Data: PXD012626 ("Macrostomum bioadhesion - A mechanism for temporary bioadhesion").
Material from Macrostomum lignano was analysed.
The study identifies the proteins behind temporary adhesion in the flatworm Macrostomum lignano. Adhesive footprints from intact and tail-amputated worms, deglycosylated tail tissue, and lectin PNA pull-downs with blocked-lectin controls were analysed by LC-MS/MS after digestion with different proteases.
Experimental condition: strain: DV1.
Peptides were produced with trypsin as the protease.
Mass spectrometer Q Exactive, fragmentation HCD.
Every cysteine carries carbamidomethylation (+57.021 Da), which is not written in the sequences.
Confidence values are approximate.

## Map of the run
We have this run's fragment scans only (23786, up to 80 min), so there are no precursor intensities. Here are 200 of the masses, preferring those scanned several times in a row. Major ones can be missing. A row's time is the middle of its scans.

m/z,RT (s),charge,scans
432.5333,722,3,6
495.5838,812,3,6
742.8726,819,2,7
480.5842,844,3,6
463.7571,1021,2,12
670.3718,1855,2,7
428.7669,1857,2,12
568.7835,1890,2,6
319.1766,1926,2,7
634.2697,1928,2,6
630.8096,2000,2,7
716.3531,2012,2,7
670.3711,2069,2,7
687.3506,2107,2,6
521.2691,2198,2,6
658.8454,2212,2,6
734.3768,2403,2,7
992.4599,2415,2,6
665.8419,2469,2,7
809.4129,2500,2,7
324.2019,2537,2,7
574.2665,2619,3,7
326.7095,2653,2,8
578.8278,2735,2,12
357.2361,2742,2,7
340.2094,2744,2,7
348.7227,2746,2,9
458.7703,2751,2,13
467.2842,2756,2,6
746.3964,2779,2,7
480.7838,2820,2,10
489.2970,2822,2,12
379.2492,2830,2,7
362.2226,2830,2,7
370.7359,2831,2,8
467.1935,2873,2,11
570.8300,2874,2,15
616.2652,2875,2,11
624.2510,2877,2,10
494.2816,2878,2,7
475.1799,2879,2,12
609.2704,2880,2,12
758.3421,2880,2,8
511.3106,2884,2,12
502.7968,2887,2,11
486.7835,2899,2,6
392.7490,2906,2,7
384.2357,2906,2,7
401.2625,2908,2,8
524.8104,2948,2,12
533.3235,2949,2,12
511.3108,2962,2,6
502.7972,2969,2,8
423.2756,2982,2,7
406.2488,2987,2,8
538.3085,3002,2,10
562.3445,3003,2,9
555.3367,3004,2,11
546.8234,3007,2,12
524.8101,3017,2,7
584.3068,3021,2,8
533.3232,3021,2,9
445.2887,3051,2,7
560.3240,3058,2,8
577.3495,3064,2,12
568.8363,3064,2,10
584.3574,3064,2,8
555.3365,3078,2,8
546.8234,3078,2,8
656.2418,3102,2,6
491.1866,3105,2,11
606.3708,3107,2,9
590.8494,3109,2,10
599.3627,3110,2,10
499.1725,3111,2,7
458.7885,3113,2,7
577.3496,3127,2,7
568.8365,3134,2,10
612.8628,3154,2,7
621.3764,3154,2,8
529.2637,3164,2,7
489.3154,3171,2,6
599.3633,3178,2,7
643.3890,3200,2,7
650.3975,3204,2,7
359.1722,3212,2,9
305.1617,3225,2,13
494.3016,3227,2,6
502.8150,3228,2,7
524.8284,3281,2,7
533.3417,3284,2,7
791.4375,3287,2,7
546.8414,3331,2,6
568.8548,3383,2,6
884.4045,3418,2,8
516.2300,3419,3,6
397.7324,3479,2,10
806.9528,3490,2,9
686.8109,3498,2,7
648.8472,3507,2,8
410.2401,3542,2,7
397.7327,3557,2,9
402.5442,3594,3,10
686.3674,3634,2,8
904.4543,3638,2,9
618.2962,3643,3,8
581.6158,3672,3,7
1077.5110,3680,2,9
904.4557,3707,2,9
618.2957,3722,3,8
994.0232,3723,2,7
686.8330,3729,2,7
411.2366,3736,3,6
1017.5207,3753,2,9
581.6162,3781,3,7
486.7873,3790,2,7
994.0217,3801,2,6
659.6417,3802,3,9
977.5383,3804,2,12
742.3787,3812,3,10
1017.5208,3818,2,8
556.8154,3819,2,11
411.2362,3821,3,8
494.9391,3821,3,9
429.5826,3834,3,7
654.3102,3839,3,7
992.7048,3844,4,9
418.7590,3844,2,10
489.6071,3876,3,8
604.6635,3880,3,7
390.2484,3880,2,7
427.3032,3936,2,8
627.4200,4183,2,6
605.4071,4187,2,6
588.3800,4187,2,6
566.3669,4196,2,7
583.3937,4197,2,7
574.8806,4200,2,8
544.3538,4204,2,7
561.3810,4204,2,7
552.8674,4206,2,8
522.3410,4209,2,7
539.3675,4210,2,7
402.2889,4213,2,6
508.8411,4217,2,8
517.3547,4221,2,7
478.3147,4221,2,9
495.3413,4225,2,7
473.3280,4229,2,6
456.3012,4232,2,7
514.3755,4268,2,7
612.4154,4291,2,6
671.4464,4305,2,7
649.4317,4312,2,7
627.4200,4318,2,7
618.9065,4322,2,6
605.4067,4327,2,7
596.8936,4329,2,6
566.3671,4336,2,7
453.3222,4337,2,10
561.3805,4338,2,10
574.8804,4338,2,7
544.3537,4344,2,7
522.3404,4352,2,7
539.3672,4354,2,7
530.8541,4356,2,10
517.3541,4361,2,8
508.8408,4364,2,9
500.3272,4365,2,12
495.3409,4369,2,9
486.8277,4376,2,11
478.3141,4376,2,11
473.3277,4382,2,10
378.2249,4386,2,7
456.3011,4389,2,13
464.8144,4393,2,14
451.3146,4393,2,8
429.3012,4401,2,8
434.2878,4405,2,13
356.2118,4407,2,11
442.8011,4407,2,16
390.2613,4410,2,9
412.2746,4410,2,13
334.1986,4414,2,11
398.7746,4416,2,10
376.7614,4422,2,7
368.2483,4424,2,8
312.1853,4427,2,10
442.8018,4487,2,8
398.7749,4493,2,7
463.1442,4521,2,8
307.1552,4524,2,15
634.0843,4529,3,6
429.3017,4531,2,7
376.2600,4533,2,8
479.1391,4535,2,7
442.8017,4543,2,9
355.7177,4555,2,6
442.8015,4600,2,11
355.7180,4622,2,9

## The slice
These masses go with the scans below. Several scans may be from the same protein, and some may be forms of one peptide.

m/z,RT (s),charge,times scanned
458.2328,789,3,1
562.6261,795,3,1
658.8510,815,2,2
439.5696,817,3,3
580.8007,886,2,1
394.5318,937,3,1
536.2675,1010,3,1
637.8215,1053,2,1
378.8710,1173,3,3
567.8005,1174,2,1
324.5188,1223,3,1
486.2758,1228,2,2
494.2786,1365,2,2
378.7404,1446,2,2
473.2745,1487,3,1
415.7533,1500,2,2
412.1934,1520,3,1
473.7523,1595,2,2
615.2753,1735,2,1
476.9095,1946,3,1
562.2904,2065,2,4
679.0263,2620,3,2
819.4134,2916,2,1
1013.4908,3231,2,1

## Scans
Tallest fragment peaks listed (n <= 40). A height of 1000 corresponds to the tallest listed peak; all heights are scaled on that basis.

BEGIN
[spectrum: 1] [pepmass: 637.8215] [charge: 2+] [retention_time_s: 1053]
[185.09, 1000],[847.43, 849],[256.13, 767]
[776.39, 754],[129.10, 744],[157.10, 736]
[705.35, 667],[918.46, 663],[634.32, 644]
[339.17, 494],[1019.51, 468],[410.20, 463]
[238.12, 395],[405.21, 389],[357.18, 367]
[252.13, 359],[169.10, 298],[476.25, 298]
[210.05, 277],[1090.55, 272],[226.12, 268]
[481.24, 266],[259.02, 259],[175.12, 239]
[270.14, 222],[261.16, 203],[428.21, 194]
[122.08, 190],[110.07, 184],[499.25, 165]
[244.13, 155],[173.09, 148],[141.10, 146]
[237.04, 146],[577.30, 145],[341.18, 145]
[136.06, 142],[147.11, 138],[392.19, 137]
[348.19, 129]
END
Fragment matches: y1 at 147.11, y2 at 261.16, y3 at 348.19, y4 at 405.21, y5 at 476.25, y6 at 577.30, y7 at 634.32, y8 at 705.35, y9 at 776.39, y10 at 847.43, y11 at 918.46, y12 at 1019.51, y13 at 1090.55, b2 at 185.09, b3 at 256.13, b4 at 357.18, b5 at 428.21, b6 at 499.25, y1-18 at 129.10, y2-17 at 244.13, b3-18 at 238.12, b4-18 at 339.17, b5-18 at 410.20, b6-18 at 481.24, a2 at 157.10, internal-PA-28 at 141.10, internal-PA at 169.10, internal-AT at 173.09, internal-PAT-18 at 252.13, internal-PAT at 270.14, internal-PATA at 341.18
Assignment: SPATAAAAGTAGSNK
Reliability: high

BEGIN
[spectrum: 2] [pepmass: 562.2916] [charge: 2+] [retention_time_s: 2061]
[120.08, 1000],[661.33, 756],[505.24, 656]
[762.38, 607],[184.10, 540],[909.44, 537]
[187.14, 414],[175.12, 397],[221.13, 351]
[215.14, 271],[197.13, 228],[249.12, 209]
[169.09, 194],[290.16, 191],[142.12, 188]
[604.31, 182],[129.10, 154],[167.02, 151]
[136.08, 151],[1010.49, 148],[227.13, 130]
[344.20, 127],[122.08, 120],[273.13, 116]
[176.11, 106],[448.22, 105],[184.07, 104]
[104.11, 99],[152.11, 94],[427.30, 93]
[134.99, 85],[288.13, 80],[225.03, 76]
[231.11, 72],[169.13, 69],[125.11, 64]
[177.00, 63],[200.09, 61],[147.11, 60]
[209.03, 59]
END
Fragment matches: y1 at 175.12, y4 at 448.22, y5 at 505.24, y6 at 604.31, y7 at 661.33, y8 at 762.38, y9 at 909.44, y10 at 1010.49, b2 at 215.14, b2-18 at 197.13, b3-18 at 344.20, a2 at 187.14, internal-TF-28 at 221.13, internal-TF-18 at 231.11, internal-TF at 249.12, imm F at 120.08
Assignment: LTFTGVGGTDR
Reliability: high

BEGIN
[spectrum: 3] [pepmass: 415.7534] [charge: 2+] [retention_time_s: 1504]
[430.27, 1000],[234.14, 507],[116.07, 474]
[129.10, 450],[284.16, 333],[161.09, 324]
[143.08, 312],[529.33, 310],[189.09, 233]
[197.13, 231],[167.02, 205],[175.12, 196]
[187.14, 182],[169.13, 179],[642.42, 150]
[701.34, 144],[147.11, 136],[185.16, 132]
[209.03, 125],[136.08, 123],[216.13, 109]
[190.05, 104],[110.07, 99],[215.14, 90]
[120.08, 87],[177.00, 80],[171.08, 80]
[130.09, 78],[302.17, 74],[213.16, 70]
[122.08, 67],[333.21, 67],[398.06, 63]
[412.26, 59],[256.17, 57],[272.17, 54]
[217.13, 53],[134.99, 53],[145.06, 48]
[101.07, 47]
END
Fragment matches: y1 at 147.11, y2 at 234.14, y3 at 333.21, y4 at 430.27, y5 at 529.33, y6 at 642.42, b2 at 189.09, b3 at 302.17, y1-18 at 129.10, y1-17 at 130.09, y2-18 at 216.13, y4-18 at 412.26, y5-18^2 at 256.17, b2-18 at 171.08, b3-18 at 284.16, a2 at 161.09, internal-VP-28 at 169.13, internal-IV-28 at 185.16, internal-TI-28 at 187.14, internal-VP at 197.13, internal-IV at 213.16, internal-TI at 215.14
Assignment: STIVPVSK
Reliability: high

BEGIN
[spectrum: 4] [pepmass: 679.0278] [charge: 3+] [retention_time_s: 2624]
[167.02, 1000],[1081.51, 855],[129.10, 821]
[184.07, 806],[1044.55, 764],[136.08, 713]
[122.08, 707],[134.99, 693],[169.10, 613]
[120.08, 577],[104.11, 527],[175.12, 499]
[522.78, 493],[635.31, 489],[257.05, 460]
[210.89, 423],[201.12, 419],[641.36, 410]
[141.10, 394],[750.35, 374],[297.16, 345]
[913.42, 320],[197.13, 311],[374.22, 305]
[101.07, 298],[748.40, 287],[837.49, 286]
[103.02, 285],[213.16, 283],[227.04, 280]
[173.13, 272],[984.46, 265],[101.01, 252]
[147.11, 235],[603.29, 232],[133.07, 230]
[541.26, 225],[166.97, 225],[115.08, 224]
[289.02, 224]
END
Fragment matches: y1 at 175.12, y3 at 374.22, y5 at 603.29, y6 at 750.35, y7 at 913.42, y8 at 984.46, y9 at 1081.51, y9^2 at 541.26, b6 at 641.36, b8-18 at 837.49, imm Q at 101.07, imm F at 120.08, imm Y at 136.08
Assignment: KVENAVITVPAYFNDAQR
Reliability: fairly high

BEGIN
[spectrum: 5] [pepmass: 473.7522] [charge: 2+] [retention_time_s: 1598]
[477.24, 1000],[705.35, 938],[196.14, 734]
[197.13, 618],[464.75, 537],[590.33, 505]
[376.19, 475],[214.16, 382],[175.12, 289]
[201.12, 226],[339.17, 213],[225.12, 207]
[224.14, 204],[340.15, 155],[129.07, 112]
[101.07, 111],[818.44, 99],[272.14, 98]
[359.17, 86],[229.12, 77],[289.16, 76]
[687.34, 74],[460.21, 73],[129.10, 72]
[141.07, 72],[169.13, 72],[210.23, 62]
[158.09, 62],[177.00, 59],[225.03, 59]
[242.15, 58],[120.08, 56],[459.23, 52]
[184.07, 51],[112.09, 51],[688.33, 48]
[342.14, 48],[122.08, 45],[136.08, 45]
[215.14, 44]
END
Fragment matches: y1 at 175.12, y2 at 289.16, y3 at 376.19, y4 at 477.24, y5 at 590.33, y6 at 705.35, y7 at 818.44, b2 at 242.15, y1-17 at 158.09, y2-17 at 272.14, y3-17 at 359.17, y4-18 at 459.23, y4-17 at 460.21, y6-18 at 687.34, y6-17 at 688.33, b2-18 at 224.14, b2-17 at 225.12, b3-18 at 339.17, b3-17 at 340.15, a1 at 101.07, a2 at 214.16, prec-18^2 at 464.75, internal-LT-18 at 197.13, internal-LD-28 at 201.12, internal-LT at 215.14, internal-LD at 229.12, imm R-17 at 112.09
Assignment: QLDLTSNR
Reliability: high

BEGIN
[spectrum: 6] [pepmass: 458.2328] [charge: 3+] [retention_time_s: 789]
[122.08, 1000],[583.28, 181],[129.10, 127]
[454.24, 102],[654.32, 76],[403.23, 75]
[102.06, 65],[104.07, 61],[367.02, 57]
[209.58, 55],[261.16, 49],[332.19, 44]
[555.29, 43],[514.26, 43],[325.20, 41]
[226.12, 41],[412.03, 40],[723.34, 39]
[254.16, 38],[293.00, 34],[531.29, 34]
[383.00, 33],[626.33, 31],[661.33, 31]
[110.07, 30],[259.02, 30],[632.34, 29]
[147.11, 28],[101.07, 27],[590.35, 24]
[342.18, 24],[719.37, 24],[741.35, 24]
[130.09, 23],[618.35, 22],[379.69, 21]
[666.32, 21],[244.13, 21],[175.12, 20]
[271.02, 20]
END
Fragment matches: y1 at 147.11, y2 at 261.16, y3 at 332.19, y4 at 403.23, y5 at 531.29, y6 at 632.34, y7 at 719.37, b2 at 254.16, b3 at 325.20, b4 at 454.24, b5 at 583.28, b6 at 654.32, b7 at 741.35, y1-18 at 129.10, y1-17 at 130.09, y2-17 at 244.13, y5-17 at 514.26, b7-18 at 723.34, a5 at 555.29, a6 at 626.33, imm Q at 101.07, imm E at 102.06
Assignment: RPAEEASTQAANK
Reliability: high

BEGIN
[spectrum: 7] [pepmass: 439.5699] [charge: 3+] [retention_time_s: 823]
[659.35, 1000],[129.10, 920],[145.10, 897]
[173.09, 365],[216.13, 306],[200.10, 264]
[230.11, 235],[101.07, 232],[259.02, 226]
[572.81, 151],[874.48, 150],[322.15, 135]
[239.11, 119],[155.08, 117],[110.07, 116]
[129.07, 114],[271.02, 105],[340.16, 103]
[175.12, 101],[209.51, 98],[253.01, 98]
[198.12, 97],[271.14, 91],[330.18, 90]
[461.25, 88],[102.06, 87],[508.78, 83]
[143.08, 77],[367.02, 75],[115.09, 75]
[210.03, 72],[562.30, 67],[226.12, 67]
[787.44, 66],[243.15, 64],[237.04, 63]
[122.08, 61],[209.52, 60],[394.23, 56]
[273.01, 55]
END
Fragment matches: y1 at 175.12, y5 at 461.25, y6 at 562.30, y7 at 659.35, y7^2 at 330.18, y8 at 787.44, y8^2 at 394.23, y9 at 874.48, y11^2 at 508.78, y13^2 at 572.81, b2 at 173.09, b3 at 230.11, b2-18 at 155.08, a2 at 145.10, internal-AG-28 at 101.07, internal-AA-28 at 115.09, internal-AG at 129.07, internal-AA at 143.08, internal-SK-18 at 198.12, internal-AGA at 200.10, internal-SK at 216.13, internal-AGAA at 271.14
Assignment: TAGAAASKPTSAAGR
Reliability: high

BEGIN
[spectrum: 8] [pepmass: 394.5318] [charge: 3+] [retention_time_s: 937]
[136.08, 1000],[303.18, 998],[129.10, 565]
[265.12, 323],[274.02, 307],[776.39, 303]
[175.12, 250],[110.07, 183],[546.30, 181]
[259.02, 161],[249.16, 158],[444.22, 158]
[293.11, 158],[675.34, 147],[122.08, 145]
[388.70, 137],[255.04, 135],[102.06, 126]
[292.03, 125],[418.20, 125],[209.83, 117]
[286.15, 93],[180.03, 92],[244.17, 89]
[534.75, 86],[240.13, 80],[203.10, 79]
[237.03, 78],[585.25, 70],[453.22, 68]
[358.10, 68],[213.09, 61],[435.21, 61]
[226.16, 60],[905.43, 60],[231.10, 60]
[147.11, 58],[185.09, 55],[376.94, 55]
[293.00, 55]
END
Fragment matches: y1 at 175.12, y2 at 303.18, y3 at 418.20, y4 at 546.30, y5 at 675.34, y6 at 776.39, y6^2 at 388.70, y7 at 905.43, y7^2 at 453.22, y8^2 at 534.75, y2-17 at 286.15, y7-18^2 at 444.22, a2 at 249.16, internal-ET-28 at 203.10, internal-ET-18 at 213.09, internal-ET at 231.10, internal-YE-28 at 265.12, internal-YE at 293.11, imm E at 102.06, imm Y at 136.08
Assignment: IYETEKDQR
Reliability: high

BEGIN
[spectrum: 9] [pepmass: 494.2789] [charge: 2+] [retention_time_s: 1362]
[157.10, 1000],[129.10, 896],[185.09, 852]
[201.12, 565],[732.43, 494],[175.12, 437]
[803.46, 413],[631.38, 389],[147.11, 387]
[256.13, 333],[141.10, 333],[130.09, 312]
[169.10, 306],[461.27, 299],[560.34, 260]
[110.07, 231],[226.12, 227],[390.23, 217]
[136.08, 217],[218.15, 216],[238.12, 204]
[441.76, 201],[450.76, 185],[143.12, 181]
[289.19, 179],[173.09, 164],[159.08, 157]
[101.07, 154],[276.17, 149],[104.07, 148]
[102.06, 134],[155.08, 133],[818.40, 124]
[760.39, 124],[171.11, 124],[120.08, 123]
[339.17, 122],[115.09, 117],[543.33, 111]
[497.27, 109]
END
Fragment matches: y1 at 147.11, y2 at 218.15, y3 at 289.19, y4 at 390.23, y5 at 461.27, y6 at 560.34, y7 at 631.38, y8 at 732.43, y9 at 803.46, y10^2 at 450.76, b2 at 185.09, b3 at 256.13, y1-18 at 129.10, y1-17 at 130.09, y2-17 at 201.12, y10-18^2 at 441.76, b3-18 at 238.12, b4-18 at 339.17, a2 at 157.10, internal-PA-28 at 141.10, internal-AV-28 at 143.12, internal-AT-18 at 155.08, internal-PA at 169.10, internal-AV at 171.11, internal-AT at 173.09
Assignment: SPATAVATAAK
Reliability: high

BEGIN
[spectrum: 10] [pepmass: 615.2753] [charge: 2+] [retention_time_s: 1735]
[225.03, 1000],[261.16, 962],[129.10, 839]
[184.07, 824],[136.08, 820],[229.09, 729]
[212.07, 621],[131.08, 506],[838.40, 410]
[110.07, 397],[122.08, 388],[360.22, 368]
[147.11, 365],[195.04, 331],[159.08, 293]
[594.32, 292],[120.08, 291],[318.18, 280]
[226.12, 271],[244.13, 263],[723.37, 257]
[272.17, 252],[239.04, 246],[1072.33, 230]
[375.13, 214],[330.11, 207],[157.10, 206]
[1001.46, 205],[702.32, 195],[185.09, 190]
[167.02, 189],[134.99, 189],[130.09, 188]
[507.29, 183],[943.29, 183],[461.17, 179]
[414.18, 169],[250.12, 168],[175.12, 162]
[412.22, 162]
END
Fragment matches: y1 at 147.11, y2 at 261.16, y3 at 360.22, y4 at 507.29, y5 at 594.32, y6 at 723.37, y7 at 838.40, y8 at 1001.46, b2 at 229.09, y1-18 at 129.10, y1-17 at 130.09, y2-17 at 244.13, b2-17 at 212.07, b3-17 at 375.13, imm F at 120.08, imm Y at 136.08
Assignment: NNYDESFVNK
Reliability: high

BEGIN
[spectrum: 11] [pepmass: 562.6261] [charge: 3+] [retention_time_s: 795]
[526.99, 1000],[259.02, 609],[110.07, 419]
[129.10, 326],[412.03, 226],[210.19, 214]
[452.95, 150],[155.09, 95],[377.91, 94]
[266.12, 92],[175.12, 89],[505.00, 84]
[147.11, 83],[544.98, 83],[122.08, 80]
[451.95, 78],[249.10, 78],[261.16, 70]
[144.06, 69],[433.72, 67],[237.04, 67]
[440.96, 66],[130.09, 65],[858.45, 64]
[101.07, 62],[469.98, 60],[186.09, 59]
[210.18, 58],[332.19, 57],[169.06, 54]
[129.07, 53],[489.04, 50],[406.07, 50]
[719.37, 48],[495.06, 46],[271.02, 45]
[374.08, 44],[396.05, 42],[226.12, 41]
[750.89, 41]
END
Compared with scan 6, this peptide measures about 313.18 Da heavier. The peaks in common include scan 6's y1, y2, y3 and y7.
Fragment matches: y1 at 147.11, y2 at 261.16, y3 at 332.19, y7 at 719.37, y14^2 at 750.89, b2 at 186.09, y1-18 at 129.10, y1-17 at 130.09, b2-17 at 169.06, imm Q at 101.07
Assignment: GQKRPAEEASTQAANK
Reliability: fairly high

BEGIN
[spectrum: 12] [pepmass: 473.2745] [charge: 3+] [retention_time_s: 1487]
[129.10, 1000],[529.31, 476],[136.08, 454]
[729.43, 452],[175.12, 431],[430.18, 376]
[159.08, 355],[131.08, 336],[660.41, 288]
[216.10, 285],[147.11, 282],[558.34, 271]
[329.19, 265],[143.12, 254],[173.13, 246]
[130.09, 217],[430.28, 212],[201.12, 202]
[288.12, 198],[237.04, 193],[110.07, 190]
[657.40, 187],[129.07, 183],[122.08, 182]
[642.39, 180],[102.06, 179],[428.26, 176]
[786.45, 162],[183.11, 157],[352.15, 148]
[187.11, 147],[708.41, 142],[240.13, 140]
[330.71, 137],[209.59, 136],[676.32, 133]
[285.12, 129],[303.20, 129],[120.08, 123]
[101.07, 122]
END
Fragment matches: y1 at 147.11, y3 at 303.20, y6 at 660.41, y6^2 at 330.71, b2 at 201.12, y1-18 at 129.10, y1-17 at 130.09, b2-18 at 183.11, a2 at 173.13, imm E at 102.06, imm F at 120.08
Assignment: VTEKDGKPFIGVK
Reliability: fairly high

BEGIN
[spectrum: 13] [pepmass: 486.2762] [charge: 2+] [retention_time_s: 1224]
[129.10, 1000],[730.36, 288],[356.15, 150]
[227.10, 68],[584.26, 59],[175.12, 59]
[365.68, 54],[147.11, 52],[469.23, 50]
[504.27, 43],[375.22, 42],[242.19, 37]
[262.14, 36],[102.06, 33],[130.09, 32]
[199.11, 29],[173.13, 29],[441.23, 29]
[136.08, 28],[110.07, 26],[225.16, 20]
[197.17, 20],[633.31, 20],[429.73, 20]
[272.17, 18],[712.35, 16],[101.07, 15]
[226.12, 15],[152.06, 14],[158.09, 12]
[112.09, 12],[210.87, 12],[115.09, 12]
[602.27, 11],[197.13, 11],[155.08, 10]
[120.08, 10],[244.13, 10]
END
Fragment matches: y1 at 147.11, y2 at 262.14, y3 at 375.22, y4 at 504.27, y5 at 633.31, y6 at 730.36, y6^2 at 365.68, y7^2 at 429.73, b2 at 242.19, y1-18 at 129.10, y1-17 at 130.09, y2-18 at 244.13, y6-18 at 712.35, b2-17 at 225.16, internal-PEE at 356.15, internal-PEEI at 469.23, internal-PEEID at 584.26, imm E at 102.06
Assignment: LKPEEIDK
Reliability: high

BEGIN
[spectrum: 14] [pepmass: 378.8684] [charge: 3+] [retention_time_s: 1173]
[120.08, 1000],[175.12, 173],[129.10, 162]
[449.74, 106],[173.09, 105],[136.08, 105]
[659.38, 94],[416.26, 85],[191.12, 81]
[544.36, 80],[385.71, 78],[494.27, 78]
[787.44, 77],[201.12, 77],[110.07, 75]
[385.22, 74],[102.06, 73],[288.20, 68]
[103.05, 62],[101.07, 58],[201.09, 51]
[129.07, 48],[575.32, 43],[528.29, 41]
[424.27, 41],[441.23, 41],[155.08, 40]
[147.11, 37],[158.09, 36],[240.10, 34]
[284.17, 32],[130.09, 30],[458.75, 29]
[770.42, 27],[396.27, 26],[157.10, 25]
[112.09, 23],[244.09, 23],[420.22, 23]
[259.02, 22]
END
Fragment matches: y1 at 175.12, y2 at 288.20, y3 at 416.26, y4 at 544.36, y5 at 659.38, y6 at 787.44, y7^2 at 458.75, y8^2 at 494.27, y1-17 at 158.09, y6-17 at 770.42, y6-18^2 at 385.22, y6-17^2 at 385.71, y7-18^2 at 449.74, a2 at 191.12, internal-AE-28 at 173.09, internal-AE at 201.09, internal-QD at 244.09, imm Q at 101.07, imm E at 102.06, imm R-17 at 112.09, imm F at 120.08
Assignment: FAEQDKQIR
Reliability: high

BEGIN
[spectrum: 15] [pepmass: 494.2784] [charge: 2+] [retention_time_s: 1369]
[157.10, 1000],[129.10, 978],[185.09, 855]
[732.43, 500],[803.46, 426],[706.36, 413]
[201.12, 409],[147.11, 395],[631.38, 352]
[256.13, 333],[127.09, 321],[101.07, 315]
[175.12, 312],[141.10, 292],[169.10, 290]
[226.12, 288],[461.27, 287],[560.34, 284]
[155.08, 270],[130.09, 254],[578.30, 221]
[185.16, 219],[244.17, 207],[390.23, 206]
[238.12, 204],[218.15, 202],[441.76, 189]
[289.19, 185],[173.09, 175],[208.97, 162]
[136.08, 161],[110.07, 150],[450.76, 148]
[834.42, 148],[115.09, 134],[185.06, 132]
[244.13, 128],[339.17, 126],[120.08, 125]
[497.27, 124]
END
The same precursor as scan 9 and at about the same time. Recurring here: that scan's y3, y4, y5, y6, y7, y8, y9 and y10^2.
Fragment matches: y1 at 147.11, y2 at 218.15, y3 at 289.19, y4 at 390.23, y5 at 461.27, y6 at 560.34, y7 at 631.38, y8 at 732.43, y9 at 803.46, y10^2 at 450.76, b2 at 185.09, b3 at 256.13, y1-18 at 129.10, y1-17 at 130.09, y2-17 at 201.12, y10-18^2 at 441.76, b3-18 at 238.12, b4-18 at 339.17, a2 at 157.10, internal-PA-28 at 141.10, internal-AT-18 at 155.08, internal-PA at 169.10, internal-AT at 173.09, internal-ATA-18 at 226.12, internal-ATA at 244.13
Assignment: SPATAVATAAK
Reliability: high

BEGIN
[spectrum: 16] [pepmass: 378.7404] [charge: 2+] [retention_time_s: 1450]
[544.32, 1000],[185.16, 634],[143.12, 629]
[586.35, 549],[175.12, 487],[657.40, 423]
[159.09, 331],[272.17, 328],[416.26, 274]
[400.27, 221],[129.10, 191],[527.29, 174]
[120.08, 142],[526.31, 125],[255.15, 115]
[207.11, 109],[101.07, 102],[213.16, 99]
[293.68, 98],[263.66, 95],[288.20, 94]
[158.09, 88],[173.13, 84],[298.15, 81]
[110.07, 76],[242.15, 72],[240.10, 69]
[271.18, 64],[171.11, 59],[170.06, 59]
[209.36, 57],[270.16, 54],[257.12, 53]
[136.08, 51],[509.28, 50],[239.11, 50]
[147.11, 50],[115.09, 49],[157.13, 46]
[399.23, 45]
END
Fragment matches: y1 at 175.12, y2 at 288.20, y4 at 416.26, y5 at 544.32, y6 at 657.40, b2 at 213.16, y1-17 at 158.09, y2-17 at 271.18, y4-17 at 399.23, y5-17 at 527.29, a2 at 185.16, internal-GL-28 at 143.12, internal-GL at 171.11, internal-IQ at 242.15, internal-QAG at 257.12, imm Q at 101.07
Assignment: VIQAGLR
Reliability: fairly high

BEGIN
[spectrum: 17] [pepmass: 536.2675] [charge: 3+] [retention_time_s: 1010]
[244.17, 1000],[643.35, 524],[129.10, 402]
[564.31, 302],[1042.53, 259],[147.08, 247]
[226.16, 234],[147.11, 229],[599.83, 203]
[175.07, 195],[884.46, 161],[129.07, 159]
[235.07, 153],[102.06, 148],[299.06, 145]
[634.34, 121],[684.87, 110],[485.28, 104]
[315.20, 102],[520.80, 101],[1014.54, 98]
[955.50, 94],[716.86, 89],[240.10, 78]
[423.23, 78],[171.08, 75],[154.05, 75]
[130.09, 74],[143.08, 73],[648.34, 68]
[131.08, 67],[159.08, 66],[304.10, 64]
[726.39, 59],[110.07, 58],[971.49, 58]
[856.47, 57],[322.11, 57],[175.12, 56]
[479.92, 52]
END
Fragment matches: y1 at 147.11, y2 at 244.17, y3 at 315.20, y10^2 at 485.28, y11^2 at 520.80, y12^2 at 564.31, y13^2 at 599.83, y14^2 at 643.35, y15^2 at 716.86, b2 at 175.07, b3 at 322.11, y1-18 at 129.10, y1-17 at 130.09, y2-18 at 226.16, y14-18^2 at 634.34, y15-64^2 at 684.87, b3-18 at 304.10, a2 at 147.08, internal-SA-28 at 131.08, internal-AA at 143.08, internal-SA at 159.08, internal-SM[Oxidation] at 235.07
Assignment: SSM[Oxidation]SASASARPTAAAPK
Reliability: high

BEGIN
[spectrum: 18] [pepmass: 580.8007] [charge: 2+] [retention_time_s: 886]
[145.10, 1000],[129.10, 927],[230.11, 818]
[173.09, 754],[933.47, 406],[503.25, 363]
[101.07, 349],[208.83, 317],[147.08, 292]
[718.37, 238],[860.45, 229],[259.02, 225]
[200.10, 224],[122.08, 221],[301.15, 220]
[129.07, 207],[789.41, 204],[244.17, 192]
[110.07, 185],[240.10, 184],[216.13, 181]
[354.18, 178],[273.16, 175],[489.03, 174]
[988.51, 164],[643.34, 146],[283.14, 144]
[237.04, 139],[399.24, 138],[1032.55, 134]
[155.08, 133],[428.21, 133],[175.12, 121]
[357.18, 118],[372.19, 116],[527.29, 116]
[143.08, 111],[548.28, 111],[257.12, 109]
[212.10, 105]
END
Relative to scan 7, the neutral mass is about 156.10 Da lighter. Recurring here: scan 7's b2 and b3. Moved by the same mass: that scan's y7 to 503.25 (y6 here), y9 to 718.37 (y8 here).
Fragment matches: y2 at 147.08, y6 at 503.25, y8 at 718.37, y9 at 789.41, y10 at 860.45, y12 at 988.51, b2 at 173.09, b3 at 230.11, b4 at 301.15, b5 at 372.19, y2-18 at 129.07, y3-18 at 200.10, b2-18 at 155.08, b3-18 at 212.10, b4-18 at 283.14, b5-18 at 354.18, a2 at 145.10, a4 at 273.16, internal-AA at 143.08, internal-SK at 216.13, internal-PTSA at 357.18, internal-PTSAA at 428.21
Assignment: TAGAAASKPTSAAG
Reliability: high

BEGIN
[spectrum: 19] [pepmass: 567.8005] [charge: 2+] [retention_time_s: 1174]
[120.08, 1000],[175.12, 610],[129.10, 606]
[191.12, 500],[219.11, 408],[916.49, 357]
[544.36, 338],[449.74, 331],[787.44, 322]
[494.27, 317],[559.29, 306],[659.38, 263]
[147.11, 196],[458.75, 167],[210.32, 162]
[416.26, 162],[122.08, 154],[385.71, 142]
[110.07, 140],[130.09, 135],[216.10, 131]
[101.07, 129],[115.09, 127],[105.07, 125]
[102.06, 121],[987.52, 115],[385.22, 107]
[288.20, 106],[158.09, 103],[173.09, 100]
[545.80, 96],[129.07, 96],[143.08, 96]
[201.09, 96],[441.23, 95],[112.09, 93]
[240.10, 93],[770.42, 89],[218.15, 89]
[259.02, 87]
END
Same neutral mass as scan 14, at another charge and at about the same time. Recurring here: scan 14's y1, y2, y3, y4, y5, y6, y7^2 and y8^2.
Fragment matches: y1 at 175.12, y2 at 288.20, y3 at 416.26, y4 at 544.36, y5 at 659.38, y6 at 787.44, y7 at 916.49, y7^2 at 458.75, y8 at 987.52, y8^2 at 494.27, b2 at 219.11, y1-17 at 158.09, y6-17 at 770.42, y6-18^2 at 385.22, y6-17^2 at 385.71, y7-18^2 at 449.74, a2 at 191.12, internal-AE-28 at 173.09, internal-AE at 201.09, imm Q at 101.07, imm E at 102.06, imm R-17 at 112.09, imm F at 120.08
Assignment: FAEQDKQIR
Reliability: high

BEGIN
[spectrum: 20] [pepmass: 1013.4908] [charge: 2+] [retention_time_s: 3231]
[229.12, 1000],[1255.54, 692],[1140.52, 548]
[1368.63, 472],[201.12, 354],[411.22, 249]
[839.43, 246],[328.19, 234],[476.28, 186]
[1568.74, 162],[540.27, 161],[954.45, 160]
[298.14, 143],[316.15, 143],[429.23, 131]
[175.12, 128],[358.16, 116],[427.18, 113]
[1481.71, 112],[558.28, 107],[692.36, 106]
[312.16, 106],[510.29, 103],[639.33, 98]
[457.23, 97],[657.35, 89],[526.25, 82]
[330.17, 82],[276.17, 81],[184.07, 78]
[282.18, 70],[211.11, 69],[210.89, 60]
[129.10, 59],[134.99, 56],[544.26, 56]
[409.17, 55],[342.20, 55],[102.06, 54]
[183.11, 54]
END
Fragment matches: y1 at 175.12, y2 at 276.17, y4 at 476.28, y6 at 692.36, y7 at 839.43, y8 at 954.45, y10 at 1140.52, y11 at 1255.54, y12 at 1368.63, y13 at 1481.71, y14 at 1568.74, b2 at 229.12, b3 at 328.19, b4 at 457.23, b5 at 544.26, b6 at 657.35, b2-18 at 211.11, b5-18 at 526.25, b6-18 at 639.33, a2 at 201.12, a4 at 429.23, internal-VES-18 at 298.14, internal-ESL-18 at 312.16, internal-VES at 316.15, internal-ESL at 330.17, internal-LID at 342.20, internal-EVE at 358.16, imm E at 102.06
Assignment: VEVESLIDGEDFSESLTR at M+1
Reliability: high

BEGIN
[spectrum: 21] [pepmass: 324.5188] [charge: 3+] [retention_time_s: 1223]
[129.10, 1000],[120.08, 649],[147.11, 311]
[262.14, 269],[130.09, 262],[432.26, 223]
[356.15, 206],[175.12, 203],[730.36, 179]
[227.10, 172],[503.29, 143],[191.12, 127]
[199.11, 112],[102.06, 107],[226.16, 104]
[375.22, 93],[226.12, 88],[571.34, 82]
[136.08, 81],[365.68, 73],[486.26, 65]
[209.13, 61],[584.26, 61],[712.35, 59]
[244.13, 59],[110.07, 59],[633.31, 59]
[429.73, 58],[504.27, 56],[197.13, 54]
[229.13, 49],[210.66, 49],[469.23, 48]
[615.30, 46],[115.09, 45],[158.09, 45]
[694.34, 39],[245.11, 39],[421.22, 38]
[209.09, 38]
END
Same neutral mass as scan 13, at another charge and at about the same time. Shared peaks include scan 13's y1, y2, y3, y4, y5, y6, y6^2 and y7^2.
Fragment matches: y1 at 147.11, y2 at 262.14, y3 at 375.22, y4 at 504.27, y5 at 633.31, y6 at 730.36, y6^2 at 365.68, y7^2 at 429.73, y1-18 at 129.10, y1-17 at 130.09, y2-18 at 244.13, y2-17 at 245.11, y4-18 at 486.26, y5-18 at 615.30, y6-18 at 712.35, y7-17^2 at 421.22, internal-PEE at 356.15, internal-PEEI at 469.23, internal-PEEID at 584.26, imm E at 102.06
Assignment: LKPEEIDK
Reliability: high

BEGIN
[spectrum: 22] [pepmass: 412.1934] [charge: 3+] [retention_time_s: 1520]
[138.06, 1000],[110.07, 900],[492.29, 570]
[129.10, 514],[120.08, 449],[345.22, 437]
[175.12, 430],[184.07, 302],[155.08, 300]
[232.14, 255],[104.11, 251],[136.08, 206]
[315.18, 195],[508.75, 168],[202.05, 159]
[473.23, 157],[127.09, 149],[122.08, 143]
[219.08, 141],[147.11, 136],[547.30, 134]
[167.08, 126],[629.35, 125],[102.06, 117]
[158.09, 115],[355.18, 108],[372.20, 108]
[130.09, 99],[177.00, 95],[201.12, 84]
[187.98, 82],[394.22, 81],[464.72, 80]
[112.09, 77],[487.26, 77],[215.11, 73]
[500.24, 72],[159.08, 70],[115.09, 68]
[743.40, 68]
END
Fragment matches: y1 at 175.12, y2 at 232.14, y3 at 345.22, y4 at 492.29, y5 at 629.35, y5^2 at 315.18, y6 at 743.40, y6^2 at 372.20, y8^2 at 473.23, y9^2 at 508.75, b2 at 219.08, y1-17 at 158.09, y2-17 at 215.11, y8-17^2 at 464.72, y9-17^2 at 500.24, b2-64 at 155.08, internal-AS at 159.08, imm H at 110.07, imm R-17 at 112.09, imm F at 120.08
Assignment: AM[Oxidation]ASDNHFLGR
Reliability: high

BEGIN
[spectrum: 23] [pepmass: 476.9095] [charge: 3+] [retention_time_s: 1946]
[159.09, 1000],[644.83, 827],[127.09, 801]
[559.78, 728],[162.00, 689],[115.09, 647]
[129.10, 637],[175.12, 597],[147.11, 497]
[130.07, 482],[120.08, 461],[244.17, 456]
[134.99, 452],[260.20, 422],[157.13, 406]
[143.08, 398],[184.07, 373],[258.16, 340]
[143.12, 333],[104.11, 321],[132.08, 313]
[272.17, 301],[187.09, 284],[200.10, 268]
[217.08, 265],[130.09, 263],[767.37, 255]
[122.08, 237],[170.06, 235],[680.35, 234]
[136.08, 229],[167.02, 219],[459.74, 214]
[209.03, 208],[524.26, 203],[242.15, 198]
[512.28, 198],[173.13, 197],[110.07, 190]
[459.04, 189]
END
Fragment matches: y1 at 147.11, y2 at 260.20, y4 at 512.28, y1-18 at 129.10, y1-17 at 130.09, a2 at 258.16, imm H at 110.07, imm W at 159.09
Assignment: VWTDSSIQHDIK
Reliability: fairly high

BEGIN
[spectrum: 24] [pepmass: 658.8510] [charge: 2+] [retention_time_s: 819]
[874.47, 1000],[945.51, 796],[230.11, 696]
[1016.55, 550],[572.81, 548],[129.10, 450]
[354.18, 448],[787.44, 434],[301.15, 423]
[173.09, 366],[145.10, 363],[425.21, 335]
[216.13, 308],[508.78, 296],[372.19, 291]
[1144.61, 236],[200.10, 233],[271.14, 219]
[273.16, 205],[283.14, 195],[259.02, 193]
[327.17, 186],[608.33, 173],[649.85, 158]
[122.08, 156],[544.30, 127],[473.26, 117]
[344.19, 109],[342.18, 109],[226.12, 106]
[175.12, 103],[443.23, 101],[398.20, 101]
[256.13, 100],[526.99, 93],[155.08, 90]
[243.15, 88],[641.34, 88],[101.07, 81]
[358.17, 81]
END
The same neutral mass as scan 7, at another charge and at about the same time. Shared peaks include scan 7's b2, b3, y1, y8, y9, y11^2 and y13^2.
Fragment matches: y1 at 175.12, y8 at 787.44, y9 at 874.47, y10 at 945.51, y10^2 at 473.26, y11 at 1016.55, y11^2 at 508.78, y12^2 at 544.30, y13 at 1144.61, y13^2 at 572.81, y14^2 at 608.33, b2 at 173.09, b3 at 230.11, b4 at 301.15, b5 at 372.19, b6 at 443.23, b2-18 at 155.08, b4-18 at 283.14, b5-18 at 354.18, b6-18 at 425.21, a2 at 145.10, a4 at 273.16, a5 at 344.19, prec-18^2 at 649.85, internal-AGA at 200.10, internal-SK at 216.13, internal-AGAA at 271.14
Assignment: TAGAAASKPTSAAGR
Reliability: high

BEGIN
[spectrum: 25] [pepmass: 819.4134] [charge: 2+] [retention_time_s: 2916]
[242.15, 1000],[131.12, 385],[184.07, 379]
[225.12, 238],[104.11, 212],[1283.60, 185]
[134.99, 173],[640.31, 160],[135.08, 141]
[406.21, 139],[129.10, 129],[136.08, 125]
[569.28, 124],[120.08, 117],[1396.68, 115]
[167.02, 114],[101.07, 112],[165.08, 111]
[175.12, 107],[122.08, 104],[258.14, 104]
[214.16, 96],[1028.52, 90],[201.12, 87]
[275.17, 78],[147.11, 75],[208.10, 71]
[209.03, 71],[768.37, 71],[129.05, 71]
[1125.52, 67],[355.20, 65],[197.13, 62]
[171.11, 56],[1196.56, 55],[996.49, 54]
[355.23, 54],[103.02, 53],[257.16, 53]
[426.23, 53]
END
Fragment matches: y1 at 147.11, y2 at 275.17, y3 at 406.21, y4 at 569.28, y5 at 640.31, y6 at 768.37, y8 at 996.49, y9 at 1125.52, y10 at 1196.56, y11 at 1283.60, y12 at 1396.68, b2 at 242.15, b3 at 355.23, y1-18 at 129.10, y2-18 at 257.16, y2-17 at 258.14, b2-17 at 225.12, a2 at 214.16, internal-IS at 201.12, imm Q at 101.07, imm Y at 136.08
Assignment: LQISAEDLQAYMQK
Reliability: high

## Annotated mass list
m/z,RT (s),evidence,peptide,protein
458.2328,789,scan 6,RPAEEASTQAANK,RRM domain-containing protein (A0A267FF41)
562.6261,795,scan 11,GQKRPAEEASTQAANK,RRM domain-containing protein (A0A267FF41)
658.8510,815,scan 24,TAGAAASKPTSAAGR,Lactamase_B domain-containing protein (A0A1I8GRP3)
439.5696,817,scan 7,TAGAAASKPTSAAGR,Lactamase_B domain-containing protein (A0A1I8GRP3)
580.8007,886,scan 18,TAGAAASKPTSAAG,Lactamase_B domain-containing protein (A0A1I8GRP3)
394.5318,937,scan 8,IYETEKDQR,Endoplasmic reticulum chaperone BIP (A0A1I8IVM0)
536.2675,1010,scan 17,SSM[Oxidation]SASASARPTAAAPK,Lactamase_B domain-containing protein (A0A1I8GRP3)
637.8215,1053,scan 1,SPATAAAAGTAGSNK,RRM domain-containing protein (A0A267FF41)
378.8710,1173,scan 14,FAEQDKQIR,Endoplasmic reticulum chaperone BIP (A0A1I8IVM0)
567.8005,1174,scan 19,FAEQDKQIR,Endoplasmic reticulum chaperone BIP (A0A1I8IVM0)
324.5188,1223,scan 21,LKPEEIDK,Endoplasmic reticulum chaperone BIP (A0A1I8IVM0)
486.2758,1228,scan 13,LKPEEIDK,Endoplasmic reticulum chaperone BIP (A0A1I8IVM0)
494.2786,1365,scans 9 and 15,SPATAVATAAK,RRM domain-containing protein (A0A267FF41)
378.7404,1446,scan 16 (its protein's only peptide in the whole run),VIQAGLR,Ion transport domain-containing protein (A0A267F4V0) (rests on one peptide)
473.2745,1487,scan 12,VTEKDGKPFIGVK,Endoplasmic reticulum chaperone BIP (A0A1I8IVM0)
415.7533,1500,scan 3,STIVPVSK,Endoplasmic reticulum chaperone BIP (A0A1I8IVM0)
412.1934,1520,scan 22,AM[Oxidation]ASDNHFLGR,Endoplasmic reticulum chaperone BIP (A0A1I8IVM0)
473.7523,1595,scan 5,QLDLTSNR,CS domain-containing protein (A0A267DLZ7)
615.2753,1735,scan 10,NNYDESFVNK,EF-hand domain-containing protein (A0A1I8HJC6)
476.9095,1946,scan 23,VWTDSSIQHDIK,Endoplasmic reticulum chaperone BIP (A0A1I8IVM0)
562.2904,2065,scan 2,LTFTGVGGTDR,CS domain-containing protein (A0A267DLZ7)
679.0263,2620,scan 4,KVENAVITVPAYFNDAQR,Endoplasmic reticulum chaperone BIP (A0A1I8IVM0)
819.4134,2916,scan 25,LQISAEDLQAYMQK,EF-hand domain-containing protein (A0A1I8HJC6)
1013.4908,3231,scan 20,VEVESLIDGEDFSESLTR at M+1,Endoplasmic reticulum chaperone BIP (A0A1I8IVM0)

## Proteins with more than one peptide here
- Scans 1, 6, 9, 11 and 15: 4 peptides of RRM domain-containing protein (BOX15_Mlig002753g1, A0A267FF41). These scans cover residues 312-337 and 500-515 of its 794 residues.
- Scans 2 and 5: 2 peptides of CS domain-containing protein (BOX15_Mlig002275g3, A0A267DLZ7). These scans cover residues 40-58 of its 202 residues.
- Scans 3, 4, 8, 12, 13, 14, 19, 20, 21, 22 and 23: 9 peptides of Endoplasmic reticulum chaperone BIP (A0A1I8IVM0). These scans cover residues 314-325, 331-343, 375-392, 519-536, 549-556, 683-693, 745-752, 760-768 and 846-854 of its 1155 residues.
- Scans 7, 17, 18 and 24: 3 peptides of Lactamase_B domain-containing protein (A0A1I8GRP3). These scans cover residues 569-585 and 597-611 of its 887 residues.
- Scans 10 and 25: 2 peptides of EF-hand domain-containing protein (A0A1I8HJC6). These scans cover residues 17-40 of its 172 residues.